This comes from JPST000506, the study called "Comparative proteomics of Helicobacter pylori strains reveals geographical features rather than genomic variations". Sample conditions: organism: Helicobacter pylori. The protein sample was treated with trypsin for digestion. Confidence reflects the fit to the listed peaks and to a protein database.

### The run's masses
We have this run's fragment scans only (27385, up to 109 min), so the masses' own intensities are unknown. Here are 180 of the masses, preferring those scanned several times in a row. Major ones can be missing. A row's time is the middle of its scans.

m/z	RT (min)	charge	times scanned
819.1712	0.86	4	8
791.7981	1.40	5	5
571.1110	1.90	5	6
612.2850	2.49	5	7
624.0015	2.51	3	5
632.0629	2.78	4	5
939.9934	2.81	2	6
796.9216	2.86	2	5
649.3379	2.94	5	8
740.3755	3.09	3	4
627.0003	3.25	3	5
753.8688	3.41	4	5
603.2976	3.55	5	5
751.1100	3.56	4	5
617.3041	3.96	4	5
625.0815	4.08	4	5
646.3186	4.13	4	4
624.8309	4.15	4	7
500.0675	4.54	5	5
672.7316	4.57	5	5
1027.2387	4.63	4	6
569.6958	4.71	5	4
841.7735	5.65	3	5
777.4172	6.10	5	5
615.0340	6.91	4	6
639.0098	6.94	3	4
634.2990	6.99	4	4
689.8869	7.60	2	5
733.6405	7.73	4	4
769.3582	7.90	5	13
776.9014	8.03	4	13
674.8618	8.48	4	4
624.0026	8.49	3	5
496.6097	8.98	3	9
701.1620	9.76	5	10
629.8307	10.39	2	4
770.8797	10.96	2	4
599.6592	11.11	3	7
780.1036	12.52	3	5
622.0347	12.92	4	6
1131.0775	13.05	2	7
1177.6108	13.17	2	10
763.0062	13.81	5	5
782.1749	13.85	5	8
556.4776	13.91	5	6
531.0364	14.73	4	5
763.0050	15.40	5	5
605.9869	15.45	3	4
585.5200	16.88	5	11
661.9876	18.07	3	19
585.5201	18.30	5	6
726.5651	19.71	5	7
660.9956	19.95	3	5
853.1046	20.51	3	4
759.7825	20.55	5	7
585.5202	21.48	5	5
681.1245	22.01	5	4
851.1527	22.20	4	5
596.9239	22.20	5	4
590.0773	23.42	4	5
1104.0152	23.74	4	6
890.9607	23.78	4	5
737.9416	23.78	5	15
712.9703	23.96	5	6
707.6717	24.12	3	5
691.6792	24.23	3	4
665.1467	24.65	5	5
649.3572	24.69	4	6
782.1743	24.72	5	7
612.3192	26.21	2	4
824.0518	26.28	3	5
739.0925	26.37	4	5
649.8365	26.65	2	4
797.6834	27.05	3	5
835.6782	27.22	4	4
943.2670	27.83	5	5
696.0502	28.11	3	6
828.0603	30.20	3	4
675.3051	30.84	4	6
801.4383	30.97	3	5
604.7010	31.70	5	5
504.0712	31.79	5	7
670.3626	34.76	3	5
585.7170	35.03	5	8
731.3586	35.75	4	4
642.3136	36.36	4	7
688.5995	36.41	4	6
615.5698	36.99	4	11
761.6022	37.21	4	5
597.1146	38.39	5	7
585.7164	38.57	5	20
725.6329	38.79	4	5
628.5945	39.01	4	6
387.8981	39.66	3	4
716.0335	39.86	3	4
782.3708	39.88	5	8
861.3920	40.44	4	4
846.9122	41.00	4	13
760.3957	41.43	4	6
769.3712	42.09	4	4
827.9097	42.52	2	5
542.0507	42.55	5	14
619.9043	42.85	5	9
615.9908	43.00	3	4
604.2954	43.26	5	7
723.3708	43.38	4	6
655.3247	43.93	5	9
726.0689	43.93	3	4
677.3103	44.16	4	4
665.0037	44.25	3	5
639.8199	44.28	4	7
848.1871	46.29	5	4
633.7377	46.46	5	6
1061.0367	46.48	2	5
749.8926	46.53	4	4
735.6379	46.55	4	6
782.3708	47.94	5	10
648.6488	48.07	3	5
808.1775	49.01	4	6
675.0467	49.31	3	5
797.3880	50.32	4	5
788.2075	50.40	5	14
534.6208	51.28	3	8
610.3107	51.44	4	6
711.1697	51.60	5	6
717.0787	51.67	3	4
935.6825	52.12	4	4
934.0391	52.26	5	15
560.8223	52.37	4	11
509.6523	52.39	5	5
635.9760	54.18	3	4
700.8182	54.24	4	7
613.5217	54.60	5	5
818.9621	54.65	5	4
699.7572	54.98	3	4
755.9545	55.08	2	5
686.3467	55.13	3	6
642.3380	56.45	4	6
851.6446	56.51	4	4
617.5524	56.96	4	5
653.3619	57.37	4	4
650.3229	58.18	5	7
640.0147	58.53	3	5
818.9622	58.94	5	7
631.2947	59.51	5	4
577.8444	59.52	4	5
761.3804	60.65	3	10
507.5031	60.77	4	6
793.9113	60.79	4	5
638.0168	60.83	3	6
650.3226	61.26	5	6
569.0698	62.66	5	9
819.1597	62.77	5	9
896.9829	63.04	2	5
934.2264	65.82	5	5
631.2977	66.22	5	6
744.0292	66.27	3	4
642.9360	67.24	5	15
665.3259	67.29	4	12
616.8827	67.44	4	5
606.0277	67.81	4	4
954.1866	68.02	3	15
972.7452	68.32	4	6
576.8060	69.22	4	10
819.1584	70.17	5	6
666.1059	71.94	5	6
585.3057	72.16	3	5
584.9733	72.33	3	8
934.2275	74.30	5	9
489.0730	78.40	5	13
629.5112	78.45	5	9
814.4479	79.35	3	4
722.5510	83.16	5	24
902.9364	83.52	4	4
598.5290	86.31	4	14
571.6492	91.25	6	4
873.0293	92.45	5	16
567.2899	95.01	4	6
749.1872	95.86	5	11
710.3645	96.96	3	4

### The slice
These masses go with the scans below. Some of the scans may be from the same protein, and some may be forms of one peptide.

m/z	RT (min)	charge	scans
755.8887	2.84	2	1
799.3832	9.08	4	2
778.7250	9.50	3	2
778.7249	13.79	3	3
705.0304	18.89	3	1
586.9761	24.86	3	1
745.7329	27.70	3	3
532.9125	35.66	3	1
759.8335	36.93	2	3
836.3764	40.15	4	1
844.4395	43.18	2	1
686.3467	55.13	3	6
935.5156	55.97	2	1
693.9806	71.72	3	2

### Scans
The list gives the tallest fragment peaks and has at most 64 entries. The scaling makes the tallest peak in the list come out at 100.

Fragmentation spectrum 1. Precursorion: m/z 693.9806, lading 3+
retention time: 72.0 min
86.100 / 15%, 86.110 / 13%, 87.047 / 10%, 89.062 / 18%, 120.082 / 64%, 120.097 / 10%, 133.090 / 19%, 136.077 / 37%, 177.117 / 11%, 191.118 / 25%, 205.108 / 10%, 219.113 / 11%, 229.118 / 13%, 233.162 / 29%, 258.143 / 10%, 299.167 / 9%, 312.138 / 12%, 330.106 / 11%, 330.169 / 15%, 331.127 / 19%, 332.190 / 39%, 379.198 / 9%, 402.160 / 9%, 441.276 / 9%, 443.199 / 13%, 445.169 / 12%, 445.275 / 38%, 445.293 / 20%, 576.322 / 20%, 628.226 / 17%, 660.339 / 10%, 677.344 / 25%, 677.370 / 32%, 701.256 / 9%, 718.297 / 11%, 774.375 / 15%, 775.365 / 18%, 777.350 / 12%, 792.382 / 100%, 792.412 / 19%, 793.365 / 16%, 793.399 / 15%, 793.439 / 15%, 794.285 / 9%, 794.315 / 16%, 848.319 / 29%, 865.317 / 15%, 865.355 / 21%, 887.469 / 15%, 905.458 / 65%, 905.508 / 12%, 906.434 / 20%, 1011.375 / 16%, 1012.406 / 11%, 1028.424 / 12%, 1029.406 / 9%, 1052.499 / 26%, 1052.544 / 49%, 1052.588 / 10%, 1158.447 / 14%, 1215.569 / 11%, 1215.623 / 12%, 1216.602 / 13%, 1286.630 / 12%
Peaks accounted for: {"332.190": "y3", "445.275": "y4", "576.322": "y5", "677.370": "y6", "792.382": "y7", "905.458": "y8", "1052.544": "y9", "1215.623": "y10", "1286.630": "y11", "219.113": "b2", "794.315": "b7", "865.355": "b8", "1028.424": "b9", "258.143": "y2-NH3", "660.339": "y6-NH3", "774.375": "y7-H2O", "775.365": "y7-NH3", "887.469": "y8-H2O", "848.319": "b8-NH3", "1011.375": "b9-NH3", "1158.447": "b10-NH3", "191.118": "a2", "229.118": "int. ID", "330.169": "int. IDT", "331.127": "int. NSE", "445.169": "int. NSEN", "120.082": "immonium F", "136.077": "immonium Y"}
Plausible peptides: {"AFNSENMAYFIDTMLGQK": 0.99}

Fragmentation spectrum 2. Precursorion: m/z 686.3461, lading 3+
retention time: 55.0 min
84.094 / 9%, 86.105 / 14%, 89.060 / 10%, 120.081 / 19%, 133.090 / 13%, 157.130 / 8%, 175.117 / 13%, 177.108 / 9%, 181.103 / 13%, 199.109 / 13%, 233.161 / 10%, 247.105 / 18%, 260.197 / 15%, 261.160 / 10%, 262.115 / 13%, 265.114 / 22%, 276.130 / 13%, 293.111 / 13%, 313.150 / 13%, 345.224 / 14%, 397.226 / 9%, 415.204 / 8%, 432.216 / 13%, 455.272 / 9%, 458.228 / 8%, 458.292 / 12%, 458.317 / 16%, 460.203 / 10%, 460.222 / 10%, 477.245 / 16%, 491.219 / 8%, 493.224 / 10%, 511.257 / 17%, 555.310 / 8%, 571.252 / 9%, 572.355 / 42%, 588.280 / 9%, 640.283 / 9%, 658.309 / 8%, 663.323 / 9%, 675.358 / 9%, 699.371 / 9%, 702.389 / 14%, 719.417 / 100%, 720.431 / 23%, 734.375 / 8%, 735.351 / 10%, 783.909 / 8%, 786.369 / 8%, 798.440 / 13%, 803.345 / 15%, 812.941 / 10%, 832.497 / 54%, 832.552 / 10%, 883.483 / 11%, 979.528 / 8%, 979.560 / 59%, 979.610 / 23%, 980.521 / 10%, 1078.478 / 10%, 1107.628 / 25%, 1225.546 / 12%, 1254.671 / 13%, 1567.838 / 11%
Peaks accounted for: {"175.117": "y1", "345.224": "y3", "458.317": "y4", "572.355": "y5", "719.417": "y6", "832.497": "y7", "979.560": "y8", "1107.628": "y9", "1254.671": "y10", "783.909": "y13^2+", "293.111": "b2", "491.219": "b4", "803.345": "b7", "1078.478": "b9", "1225.546": "b10", "702.389": "y6-NH3", "265.114": "a2", "199.109": "int. PT", "261.160": "int. FL", "262.115": "int. NF", "313.150": "int. PTN", "120.081": "immonium F"}
Plausible peptides: {"EYPTPTNFQFLFNLGLR": 0.99}

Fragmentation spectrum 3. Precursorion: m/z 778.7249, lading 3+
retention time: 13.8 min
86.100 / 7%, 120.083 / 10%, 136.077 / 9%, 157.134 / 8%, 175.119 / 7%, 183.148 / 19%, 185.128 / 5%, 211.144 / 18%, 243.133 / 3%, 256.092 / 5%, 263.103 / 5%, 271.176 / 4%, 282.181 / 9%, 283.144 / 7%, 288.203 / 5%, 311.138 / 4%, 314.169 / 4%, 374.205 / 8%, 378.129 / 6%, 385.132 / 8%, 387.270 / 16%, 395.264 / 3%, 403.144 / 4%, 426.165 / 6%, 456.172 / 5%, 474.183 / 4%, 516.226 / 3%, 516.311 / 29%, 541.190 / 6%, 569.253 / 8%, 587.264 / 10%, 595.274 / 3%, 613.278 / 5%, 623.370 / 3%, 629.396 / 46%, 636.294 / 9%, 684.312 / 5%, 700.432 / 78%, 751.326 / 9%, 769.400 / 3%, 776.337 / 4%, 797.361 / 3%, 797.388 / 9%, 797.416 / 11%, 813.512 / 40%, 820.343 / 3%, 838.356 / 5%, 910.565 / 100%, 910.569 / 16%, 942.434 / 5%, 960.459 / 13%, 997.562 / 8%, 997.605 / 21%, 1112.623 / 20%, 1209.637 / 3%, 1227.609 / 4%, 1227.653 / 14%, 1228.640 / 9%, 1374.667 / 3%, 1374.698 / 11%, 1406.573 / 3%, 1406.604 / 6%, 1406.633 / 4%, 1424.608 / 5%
Peaks accounted for: {"175.119": "y1", "288.203": "y2", "387.270": "y3", "516.311": "y4", "629.396": "y5", "700.432": "y6", "813.512": "y7", "910.569": "y8", "997.605": "y9", "1112.623": "y10", "1227.653": "y11", "769.400": "y13^2+", "185.128": "b2", "587.264": "b6", "684.312": "b7", "797.416": "b8", "960.459": "b9", "1424.608": "b13", "271.176": "y2-NH3", "1209.637": "y11-H2O", "569.253": "b6-H2O", "1406.604": "b13-H2O", "157.134": "a2", "183.148": "int. PI-CO", "211.144": "int. PI", "243.133": "int. LE", "263.103": "int. FD", "282.181": "int. PLA", "283.144": "int. YF-CO", "311.138": "int. YF", "314.169": "int. ALE", "374.205": "int. PIY", "378.129": "int. FDD", "395.264": "int. PLAL", "403.144": "int. N(deam)GTE", "426.165": "int. YFD", "541.190": "int. YFDD", "623.370": "int. PLALEV", "751.326": "int. PIYFDD", "120.083": "immonium F", "136.077": "immonium Y"}
Plausible peptides: {"ALN(deam)GTEPIYFDDSPLALEVIR": 0.95}

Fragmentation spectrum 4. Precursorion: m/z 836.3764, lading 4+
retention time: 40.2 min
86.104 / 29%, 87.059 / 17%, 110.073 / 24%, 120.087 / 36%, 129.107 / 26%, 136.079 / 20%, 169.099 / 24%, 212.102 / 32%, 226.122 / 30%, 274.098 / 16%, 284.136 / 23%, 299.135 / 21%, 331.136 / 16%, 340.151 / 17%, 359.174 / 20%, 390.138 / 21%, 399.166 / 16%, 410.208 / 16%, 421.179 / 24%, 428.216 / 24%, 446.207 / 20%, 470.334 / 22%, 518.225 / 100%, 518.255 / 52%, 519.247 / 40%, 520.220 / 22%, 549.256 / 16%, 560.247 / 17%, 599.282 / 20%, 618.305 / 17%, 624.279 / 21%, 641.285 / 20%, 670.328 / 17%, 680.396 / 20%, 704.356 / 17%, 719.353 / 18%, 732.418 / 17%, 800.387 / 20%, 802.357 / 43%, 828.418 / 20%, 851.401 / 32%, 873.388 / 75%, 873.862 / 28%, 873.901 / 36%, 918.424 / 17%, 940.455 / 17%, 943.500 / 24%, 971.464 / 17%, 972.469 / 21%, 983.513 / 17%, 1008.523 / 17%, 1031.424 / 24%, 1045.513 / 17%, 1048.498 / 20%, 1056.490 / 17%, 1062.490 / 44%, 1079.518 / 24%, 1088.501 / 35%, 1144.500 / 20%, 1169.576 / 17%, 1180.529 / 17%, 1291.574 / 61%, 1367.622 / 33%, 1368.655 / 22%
Peaks accounted for: nothing assigned
Plausible peptides: no reliable match

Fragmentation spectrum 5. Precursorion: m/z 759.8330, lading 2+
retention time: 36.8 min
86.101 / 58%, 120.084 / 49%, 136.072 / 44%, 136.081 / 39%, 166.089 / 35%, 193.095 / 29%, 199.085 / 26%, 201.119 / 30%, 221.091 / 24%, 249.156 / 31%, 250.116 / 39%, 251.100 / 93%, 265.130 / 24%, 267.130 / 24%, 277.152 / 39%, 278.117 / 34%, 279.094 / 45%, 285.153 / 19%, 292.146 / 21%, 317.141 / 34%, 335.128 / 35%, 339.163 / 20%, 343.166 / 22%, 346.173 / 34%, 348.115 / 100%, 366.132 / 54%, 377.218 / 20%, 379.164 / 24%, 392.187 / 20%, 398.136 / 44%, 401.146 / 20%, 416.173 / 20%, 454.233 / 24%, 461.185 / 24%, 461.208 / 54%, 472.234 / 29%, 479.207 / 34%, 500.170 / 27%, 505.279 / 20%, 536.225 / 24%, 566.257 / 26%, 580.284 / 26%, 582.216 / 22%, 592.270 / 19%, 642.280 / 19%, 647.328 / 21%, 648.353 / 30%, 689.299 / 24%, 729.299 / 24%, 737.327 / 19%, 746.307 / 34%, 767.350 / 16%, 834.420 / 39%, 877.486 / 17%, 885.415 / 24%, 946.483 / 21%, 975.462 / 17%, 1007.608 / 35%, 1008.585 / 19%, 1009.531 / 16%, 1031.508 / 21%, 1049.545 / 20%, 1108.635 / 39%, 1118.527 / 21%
Peaks accounted for: {"166.089": "y1", "267.130": "y2", "279.094": "b2", "366.132": "b3", "479.207": "b4", "642.280": "b5", "975.462": "b8", "689.299": "y5-H2O", "746.307": "y6-H2O", "348.115": "b3-H2O", "461.208": "b4-H2O", "251.100": "a2", "379.164": "int. NYT"}
Plausible peptides: {"DYSLYLGYNYTF": 0.99}

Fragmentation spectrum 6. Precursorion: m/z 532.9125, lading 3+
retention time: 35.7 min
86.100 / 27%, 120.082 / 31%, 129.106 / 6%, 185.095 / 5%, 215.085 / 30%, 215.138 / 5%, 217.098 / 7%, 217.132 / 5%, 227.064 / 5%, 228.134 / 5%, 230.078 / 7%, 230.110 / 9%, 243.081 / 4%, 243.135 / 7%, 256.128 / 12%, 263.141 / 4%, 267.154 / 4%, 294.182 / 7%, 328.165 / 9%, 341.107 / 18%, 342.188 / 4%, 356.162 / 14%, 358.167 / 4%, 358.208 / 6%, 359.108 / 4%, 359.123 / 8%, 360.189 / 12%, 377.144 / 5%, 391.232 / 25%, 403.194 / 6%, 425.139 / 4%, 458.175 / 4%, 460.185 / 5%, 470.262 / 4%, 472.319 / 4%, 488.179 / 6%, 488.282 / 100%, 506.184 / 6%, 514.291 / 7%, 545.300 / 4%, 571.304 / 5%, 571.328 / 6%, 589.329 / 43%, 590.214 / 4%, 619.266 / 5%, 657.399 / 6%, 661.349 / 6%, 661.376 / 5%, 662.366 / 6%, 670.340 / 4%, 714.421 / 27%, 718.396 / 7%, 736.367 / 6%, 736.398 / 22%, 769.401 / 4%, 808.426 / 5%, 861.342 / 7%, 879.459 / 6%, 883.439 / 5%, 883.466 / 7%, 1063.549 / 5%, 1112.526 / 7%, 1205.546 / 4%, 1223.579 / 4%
Peaks accounted for: {"294.182": "y2", "391.232": "y3", "488.282": "y4", "589.329": "y5", "736.398": "y6", "883.466": "y7", "1112.526": "y9", "243.081": "b2", "356.162": "b3", "861.342": "b7", "571.328": "y5-H2O", "718.396": "y6-H2O", "360.189": "y6-NH3^2+", "1223.579": "y10-H2O", "215.085": "a2", "328.165": "a3", "215.138": "int. IE-CO", "230.078": "int. DN", "243.135": "int. IE", "377.144": "int. DNF", "506.184": "int. EDNF", "120.082": "immonium F"}
Plausible peptides: {"C(pyrocam)VIEDNFFTPPFK": 0.75}

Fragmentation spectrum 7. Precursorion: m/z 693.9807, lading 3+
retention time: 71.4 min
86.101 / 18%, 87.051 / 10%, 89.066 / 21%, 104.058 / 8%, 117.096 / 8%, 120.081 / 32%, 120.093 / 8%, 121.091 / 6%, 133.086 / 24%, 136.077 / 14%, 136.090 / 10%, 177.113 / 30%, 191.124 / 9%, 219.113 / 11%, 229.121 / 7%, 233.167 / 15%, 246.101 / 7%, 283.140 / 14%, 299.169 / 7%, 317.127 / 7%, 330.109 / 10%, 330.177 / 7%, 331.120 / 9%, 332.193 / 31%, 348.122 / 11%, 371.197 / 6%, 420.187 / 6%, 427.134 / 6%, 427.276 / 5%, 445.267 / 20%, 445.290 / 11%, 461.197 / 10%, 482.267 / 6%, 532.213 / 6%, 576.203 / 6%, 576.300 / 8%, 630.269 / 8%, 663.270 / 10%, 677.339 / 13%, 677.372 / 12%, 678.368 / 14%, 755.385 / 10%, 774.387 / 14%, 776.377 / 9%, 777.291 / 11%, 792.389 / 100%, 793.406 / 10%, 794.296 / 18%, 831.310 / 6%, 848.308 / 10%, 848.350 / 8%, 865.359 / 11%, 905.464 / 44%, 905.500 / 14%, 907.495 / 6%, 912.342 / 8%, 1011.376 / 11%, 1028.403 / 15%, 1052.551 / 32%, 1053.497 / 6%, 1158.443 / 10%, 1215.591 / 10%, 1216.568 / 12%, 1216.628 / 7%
The same precursor as scan 1. Recurring here: that scan's b2, b8, b9, y3, y6, y7, y8 and y9.
Peaks accounted for: {"332.193": "y3", "677.372": "y6", "792.389": "y7", "905.464": "y8", "1052.551": "y9", "1215.591": "y10", "219.113": "b2", "420.187": "b4", "663.270": "b6", "865.359": "b8", "1028.403": "b9", "330.177": "y6-H2O^2+", "774.387": "y7-H2O", "532.213": "b5-NH3", "777.291": "b7-NH3", "848.308": "b8-NH3", "1011.376": "b9-NH3", "1158.443": "b10-NH3", "299.169": "int. LGQ", "317.127": "int. NMA", "330.109": "int. DTM-H2O", "348.122": "int. DTM", "120.081": "immonium F", "136.077": "immonium Y"}
Plausible peptides: {"AFNSENMAYFIDTMLGQK": 0.99}

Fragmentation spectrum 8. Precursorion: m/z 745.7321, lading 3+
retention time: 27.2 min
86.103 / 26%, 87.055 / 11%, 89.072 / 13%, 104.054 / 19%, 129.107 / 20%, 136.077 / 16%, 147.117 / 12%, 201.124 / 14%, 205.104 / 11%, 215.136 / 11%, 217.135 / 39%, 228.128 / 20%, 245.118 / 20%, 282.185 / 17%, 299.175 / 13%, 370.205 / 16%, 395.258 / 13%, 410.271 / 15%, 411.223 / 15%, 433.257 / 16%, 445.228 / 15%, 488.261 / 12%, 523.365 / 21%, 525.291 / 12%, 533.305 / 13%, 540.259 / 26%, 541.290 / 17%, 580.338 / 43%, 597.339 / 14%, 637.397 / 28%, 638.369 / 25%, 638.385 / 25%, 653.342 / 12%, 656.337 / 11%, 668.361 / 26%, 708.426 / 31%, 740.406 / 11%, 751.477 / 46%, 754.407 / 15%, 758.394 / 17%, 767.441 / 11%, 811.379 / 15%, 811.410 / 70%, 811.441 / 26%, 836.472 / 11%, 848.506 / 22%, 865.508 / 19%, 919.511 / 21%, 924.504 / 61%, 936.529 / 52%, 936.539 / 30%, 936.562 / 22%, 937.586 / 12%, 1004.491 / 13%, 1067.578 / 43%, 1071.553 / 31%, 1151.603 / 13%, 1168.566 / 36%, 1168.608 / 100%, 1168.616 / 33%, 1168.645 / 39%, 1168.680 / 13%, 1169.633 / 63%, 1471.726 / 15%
Peaks accounted for: {"411.223": "y3", "540.259": "y4", "653.342": "y5", "754.407": "y6", "811.410": "y7", "924.504": "y8", "1071.553": "y9", "1168.616": "y10", "638.385": "b6", "751.477": "b7", "865.508": "b8", "433.257": "b8^2+", "936.562": "b9", "1067.578": "b10", "1151.603": "y10-NH3", "919.511": "b9-NH3", "525.291": "b10-H2O^2+", "201.124": "a2", "370.205": "int. ALNA", "410.271": "int. KPLA", "445.228": "int. TLET", "580.338": "int. PLALNA", "87.055": "immonium N", "104.054": "immonium M", "136.077": "immonium Y"}
Plausible peptides: {"DIKPLALNAMPFLGTLETYK": 0.99}

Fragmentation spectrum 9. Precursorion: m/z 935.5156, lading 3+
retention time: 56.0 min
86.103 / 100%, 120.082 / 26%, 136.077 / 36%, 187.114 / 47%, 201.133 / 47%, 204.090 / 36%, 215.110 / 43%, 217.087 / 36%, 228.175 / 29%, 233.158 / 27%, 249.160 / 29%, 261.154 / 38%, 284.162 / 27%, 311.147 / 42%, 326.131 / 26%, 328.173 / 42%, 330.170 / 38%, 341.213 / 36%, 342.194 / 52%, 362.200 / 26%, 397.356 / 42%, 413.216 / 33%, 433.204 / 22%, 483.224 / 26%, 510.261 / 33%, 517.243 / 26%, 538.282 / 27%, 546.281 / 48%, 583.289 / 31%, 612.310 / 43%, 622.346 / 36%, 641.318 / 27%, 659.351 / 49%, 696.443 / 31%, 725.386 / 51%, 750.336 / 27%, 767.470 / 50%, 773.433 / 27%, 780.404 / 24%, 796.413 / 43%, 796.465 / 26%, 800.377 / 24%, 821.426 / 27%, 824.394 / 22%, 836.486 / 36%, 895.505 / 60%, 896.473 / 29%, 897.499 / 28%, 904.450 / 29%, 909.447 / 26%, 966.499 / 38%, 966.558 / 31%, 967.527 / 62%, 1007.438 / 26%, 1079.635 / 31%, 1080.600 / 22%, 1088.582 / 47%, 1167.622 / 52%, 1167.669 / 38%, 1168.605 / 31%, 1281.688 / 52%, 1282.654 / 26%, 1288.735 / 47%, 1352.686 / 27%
Peaks accounted for: {"612.310": "y5", "895.505": "y8", "966.558": "y9", "1079.635": "y10", "897.499": "y25^3+"}
Plausible peptides: {"LLN(deam)ITSEIKPLDISDAIAVAITHAQR as its M+1 isotope": 0.40, "LLNITSEIKPLDISDAIAVAITHAQR as its M+2 isotope": 0.15}

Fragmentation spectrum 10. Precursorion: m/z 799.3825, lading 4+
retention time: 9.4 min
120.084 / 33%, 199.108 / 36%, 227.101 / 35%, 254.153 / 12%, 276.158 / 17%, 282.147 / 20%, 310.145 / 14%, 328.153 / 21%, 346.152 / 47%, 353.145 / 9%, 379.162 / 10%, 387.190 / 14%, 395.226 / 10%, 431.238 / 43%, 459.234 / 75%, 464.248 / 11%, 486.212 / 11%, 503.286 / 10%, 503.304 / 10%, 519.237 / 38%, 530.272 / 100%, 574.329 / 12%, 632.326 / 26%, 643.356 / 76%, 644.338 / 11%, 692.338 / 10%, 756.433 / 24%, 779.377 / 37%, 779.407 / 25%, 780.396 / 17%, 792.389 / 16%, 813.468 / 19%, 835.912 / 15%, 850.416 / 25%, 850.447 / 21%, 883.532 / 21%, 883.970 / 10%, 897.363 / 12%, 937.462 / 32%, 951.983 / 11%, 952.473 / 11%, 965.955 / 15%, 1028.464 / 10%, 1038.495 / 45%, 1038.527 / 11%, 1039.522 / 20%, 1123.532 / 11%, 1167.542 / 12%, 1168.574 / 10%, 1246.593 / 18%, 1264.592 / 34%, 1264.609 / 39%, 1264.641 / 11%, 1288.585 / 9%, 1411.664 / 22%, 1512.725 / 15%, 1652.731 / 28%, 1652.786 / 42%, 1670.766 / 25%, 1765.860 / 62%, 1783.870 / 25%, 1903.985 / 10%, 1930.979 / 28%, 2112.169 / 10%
Peaks accounted for: {"276.158": "y2", "519.237": "y4", "632.326": "y5", "779.407": "y6", "850.416": "y7", "937.462": "y8", "1038.495": "y9", "1167.542": "y10", "1264.609": "y11", "346.152": "b3", "459.234": "b4", "530.272": "b5", "643.356": "b6", "756.433": "b7", "813.468": "b8", "1411.664": "b14", "1512.725": "b15", "792.389": "b16^2+", "1670.766": "b17", "835.912": "b17^2+", "1783.870": "b18", "1930.979": "b19", "387.190": "y3-H2O", "1246.593": "y11-H2O", "951.983": "y17-H2O^2+", "952.473": "y17-NH3^2+", "464.248": "b9-NH3^2+", "1652.786": "b17-H2O", "1765.860": "b18-H2O", "431.238": "a4", "199.108": "int. PE-CO", "227.101": "int. PE", "328.153": "int. PET"}
Plausible peptides: {"(pyro)-QPHLAILGMGTDGHTASLFPETSAFLNEEK": 0.99}

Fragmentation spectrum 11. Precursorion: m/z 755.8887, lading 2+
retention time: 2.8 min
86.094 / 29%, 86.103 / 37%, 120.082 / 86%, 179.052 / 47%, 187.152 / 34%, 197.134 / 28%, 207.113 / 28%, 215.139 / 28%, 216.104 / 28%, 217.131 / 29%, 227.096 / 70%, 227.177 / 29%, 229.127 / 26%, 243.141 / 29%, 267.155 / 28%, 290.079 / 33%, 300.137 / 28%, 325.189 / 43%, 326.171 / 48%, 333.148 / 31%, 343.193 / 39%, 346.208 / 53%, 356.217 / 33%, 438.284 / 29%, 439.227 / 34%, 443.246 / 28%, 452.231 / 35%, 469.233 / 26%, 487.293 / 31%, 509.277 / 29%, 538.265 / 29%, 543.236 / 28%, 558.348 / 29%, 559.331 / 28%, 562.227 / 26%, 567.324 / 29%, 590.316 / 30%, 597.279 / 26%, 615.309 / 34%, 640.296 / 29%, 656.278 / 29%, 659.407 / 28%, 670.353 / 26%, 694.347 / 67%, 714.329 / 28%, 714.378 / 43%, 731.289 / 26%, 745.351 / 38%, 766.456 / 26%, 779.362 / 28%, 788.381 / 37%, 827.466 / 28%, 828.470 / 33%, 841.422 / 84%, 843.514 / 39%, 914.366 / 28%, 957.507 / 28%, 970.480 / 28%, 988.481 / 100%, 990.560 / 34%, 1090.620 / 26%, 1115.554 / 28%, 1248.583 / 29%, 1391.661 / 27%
Peaks accounted for: nothing assigned
Plausible peptides: none found

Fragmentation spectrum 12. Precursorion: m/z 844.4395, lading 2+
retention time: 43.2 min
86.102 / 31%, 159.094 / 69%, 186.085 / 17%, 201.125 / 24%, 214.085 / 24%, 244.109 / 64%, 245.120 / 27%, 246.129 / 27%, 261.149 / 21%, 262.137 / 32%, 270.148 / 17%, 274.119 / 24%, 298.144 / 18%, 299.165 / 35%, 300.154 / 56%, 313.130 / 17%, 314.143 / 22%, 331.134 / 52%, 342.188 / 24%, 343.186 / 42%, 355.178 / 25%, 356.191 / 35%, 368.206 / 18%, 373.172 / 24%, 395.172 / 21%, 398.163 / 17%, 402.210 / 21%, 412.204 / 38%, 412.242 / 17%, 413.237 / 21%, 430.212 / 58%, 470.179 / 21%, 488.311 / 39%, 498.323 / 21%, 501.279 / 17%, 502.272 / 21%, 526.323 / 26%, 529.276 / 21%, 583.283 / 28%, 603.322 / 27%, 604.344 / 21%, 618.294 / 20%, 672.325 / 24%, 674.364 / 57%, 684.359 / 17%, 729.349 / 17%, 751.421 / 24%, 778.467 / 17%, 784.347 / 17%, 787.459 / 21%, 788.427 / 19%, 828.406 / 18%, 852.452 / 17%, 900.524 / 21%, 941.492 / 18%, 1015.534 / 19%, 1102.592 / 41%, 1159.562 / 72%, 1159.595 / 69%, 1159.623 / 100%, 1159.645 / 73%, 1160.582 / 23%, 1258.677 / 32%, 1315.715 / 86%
Peaks accounted for: {"262.137": "y2", "488.311": "y4", "674.364": "y6", "787.459": "y7", "900.524": "y8", "1102.592": "y10", "1159.623": "y11", "1258.677": "y12", "1315.715": "y13", "430.212": "b4", "529.276": "b5", "355.178": "b3-H2O", "412.204": "b4-H2O", "402.210": "a4", "501.279": "a5", "300.154": "int. LAD", "373.172": "int. GSDL", "413.237": "int. DLLA", "159.094": "immonium W"}
Plausible peptides: {"VSWGVGSDLLADIIDK": 0.99}

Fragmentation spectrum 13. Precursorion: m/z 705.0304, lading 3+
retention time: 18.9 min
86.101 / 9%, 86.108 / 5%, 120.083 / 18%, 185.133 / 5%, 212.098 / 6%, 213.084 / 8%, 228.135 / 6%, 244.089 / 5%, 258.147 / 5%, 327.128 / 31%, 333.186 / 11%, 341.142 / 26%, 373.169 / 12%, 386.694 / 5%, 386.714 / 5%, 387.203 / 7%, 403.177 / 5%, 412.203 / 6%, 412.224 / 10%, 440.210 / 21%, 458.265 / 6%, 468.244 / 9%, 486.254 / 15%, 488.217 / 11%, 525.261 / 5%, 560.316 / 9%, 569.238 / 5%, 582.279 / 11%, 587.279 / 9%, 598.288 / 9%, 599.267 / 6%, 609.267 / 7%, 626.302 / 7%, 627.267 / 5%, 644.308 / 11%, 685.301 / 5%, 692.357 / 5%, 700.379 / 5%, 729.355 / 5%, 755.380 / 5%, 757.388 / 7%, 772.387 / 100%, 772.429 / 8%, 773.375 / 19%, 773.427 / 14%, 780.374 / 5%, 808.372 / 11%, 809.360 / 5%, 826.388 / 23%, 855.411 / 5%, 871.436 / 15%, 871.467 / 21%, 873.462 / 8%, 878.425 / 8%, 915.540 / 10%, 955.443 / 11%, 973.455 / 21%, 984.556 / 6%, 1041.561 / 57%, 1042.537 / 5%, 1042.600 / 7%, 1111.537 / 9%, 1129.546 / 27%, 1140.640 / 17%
Peaks accounted for: {"333.186": "y2", "560.316": "y4", "772.387": "y6", "386.694": "y6^2+", "871.467": "y7", "984.556": "y8", "1041.561": "y9", "1140.640": "y10", "258.147": "b3", "373.169": "b4", "486.254": "b5", "826.388": "b8", "973.455": "b9", "1129.546": "b11", "755.380": "y6-NH3", "700.379": "y12-NH3^2+", "757.388": "y13-NH3^2+", "468.244": "b5-H2O", "808.372": "b8-H2O", "809.360": "b8-NH3", "955.443": "b9-H2O", "1111.537": "b11-H2O", "213.084": "int. PD", "244.089": "int. NE", "327.128": "int. PDN", "341.142": "int. PNE", "440.210": "int. DLPN", "587.279": "int. PNEFV", "120.083": "immonium F"}
Plausible peptides: {"TGVDLPNEFVGIVPDNLWK": 0.99}

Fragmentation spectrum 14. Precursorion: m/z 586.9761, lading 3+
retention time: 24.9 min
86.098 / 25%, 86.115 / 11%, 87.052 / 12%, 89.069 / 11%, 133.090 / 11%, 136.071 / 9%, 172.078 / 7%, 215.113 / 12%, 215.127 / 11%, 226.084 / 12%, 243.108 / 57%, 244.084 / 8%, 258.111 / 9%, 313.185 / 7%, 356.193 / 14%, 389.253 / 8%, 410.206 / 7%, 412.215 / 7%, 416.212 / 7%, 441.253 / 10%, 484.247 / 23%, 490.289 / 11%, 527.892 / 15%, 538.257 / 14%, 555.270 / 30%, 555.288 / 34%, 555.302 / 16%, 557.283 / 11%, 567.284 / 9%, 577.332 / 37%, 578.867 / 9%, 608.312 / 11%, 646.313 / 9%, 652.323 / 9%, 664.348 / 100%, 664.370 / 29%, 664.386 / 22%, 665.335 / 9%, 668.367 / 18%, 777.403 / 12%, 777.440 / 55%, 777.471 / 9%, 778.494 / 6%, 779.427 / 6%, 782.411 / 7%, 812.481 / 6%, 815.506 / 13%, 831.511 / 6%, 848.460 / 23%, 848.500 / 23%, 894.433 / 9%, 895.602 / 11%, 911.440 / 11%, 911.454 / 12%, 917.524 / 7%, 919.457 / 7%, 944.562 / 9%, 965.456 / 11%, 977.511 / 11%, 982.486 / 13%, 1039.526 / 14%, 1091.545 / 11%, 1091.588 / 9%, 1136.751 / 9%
Peaks accounted for: {"389.253": "y3", "490.289": "y4", "577.332": "y5", "664.370": "y6", "777.440": "y7", "848.500": "y8", "977.511": "y9", "1091.588": "y10", "243.108": "b2", "356.193": "b3", "484.247": "b4", "555.288": "b5", "668.367": "b6", "782.411": "b7", "911.454": "b8", "982.486": "b9", "226.084": "b2-NH3", "538.257": "b5-NH3", "894.433": "b8-NH3", "965.456": "b9-NH3", "215.113": "a2", "313.185": "int. AIQ", "86.098": "immonium L/I"}
Plausible peptides: {"(cam)-NAIQAINEAISSTLTR": 0.65}

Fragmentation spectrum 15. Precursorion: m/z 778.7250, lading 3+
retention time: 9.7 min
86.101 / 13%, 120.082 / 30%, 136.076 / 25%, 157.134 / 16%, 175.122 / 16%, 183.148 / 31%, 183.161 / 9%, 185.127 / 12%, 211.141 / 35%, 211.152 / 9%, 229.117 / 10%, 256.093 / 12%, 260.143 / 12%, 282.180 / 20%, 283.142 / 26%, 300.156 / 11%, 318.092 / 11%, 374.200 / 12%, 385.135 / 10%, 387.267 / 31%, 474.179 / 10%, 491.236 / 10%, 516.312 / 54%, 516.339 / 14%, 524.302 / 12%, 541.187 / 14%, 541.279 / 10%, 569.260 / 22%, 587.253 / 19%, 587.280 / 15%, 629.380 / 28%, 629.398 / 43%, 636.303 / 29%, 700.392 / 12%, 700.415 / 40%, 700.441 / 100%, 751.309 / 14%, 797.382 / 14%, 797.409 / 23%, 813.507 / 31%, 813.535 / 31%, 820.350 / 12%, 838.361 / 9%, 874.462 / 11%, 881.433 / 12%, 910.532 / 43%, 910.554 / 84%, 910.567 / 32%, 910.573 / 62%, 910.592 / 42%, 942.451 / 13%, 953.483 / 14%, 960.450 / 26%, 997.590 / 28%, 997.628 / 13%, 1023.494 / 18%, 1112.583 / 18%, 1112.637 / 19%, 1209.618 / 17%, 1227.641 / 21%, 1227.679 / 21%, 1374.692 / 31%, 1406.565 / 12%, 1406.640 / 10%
The same precursor as scan 3, but 4 min earlier. Recurring here: scan 3's y4, y5, y6, y7, y8, y9, y10 and y11.
Peaks accounted for: {"175.122": "y1", "387.267": "y3", "516.312": "y4", "629.398": "y5", "700.441": "y6", "813.507": "y7", "910.573": "y8", "997.590": "y9", "1112.637": "y10", "1227.641": "y11", "874.462": "y15^2+", "185.127": "b2", "300.156": "b3", "797.409": "b8", "960.450": "b9", "569.260": "b6-H2O", "942.451": "b9-H2O", "157.134": "a2", "229.117": "int. LN(deam)", "282.180": "int. PLA", "318.092": "int. DDS", "636.303": "int. PIYFD", "120.082": "immonium F", "136.076": "immonium Y"}
Plausible peptides: {"ALN(deam)GTEPIYFDDSPLALEVIR": 0.98}

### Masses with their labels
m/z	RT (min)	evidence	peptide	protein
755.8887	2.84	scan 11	no label	-
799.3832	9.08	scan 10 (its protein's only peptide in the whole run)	(pyro)-QPHLAILGMGTDGHTASLFPETSAFLNEEK	pgl (rests on one peptide)
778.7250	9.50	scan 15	ALN(deam)GTEPIYFDDSPLALEVIR	thrS
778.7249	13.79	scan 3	ALN(deam)GTEPIYFDDSPLALEVIR	thrS
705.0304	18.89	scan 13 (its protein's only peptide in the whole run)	TGVDLPNEFVGIVPDNLWK	mrdA (rests on one peptide)
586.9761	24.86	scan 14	(cam)-NAIQAINEAISSTLTR (uncertain)	a variant or close relative of secF, if the peptide is right
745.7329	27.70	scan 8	DIKPLALNAMPFLGTLETYK	mnmA
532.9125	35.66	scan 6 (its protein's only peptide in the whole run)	C(pyrocam)VIEDNFFTPPFK (uncertain)	ureH, if the peptide is right (rests on one peptide)
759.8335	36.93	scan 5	DYSLYLGYNYTF	hopE
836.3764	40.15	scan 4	no label	-
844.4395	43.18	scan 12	VSWGVGSDLLADIIDK	hopE
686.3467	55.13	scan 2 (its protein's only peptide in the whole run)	EYPTPTNFQFLFNLGLR	Outer membrane protein (A0AAE5NYF9) (rests on one peptide)
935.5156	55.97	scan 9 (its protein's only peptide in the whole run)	LLN(deam)ITSEIKPLDISDAIAVAITHAQR as its M+1 isotope (only a guess)	ruvC, if the peptide is right (rests on one peptide)
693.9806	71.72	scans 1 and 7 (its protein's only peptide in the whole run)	AFNSENMAYFIDTMLGQK	Lipoprotein (A0A7K1NZ19) (rests on one peptide)

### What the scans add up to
- Scans 5 and 12: 2 peptides of Hop family outer membrane protein HopE (hopE, A0A0L0Q522). These scans cover residues 140-155 and 262-273 of its 273 residues.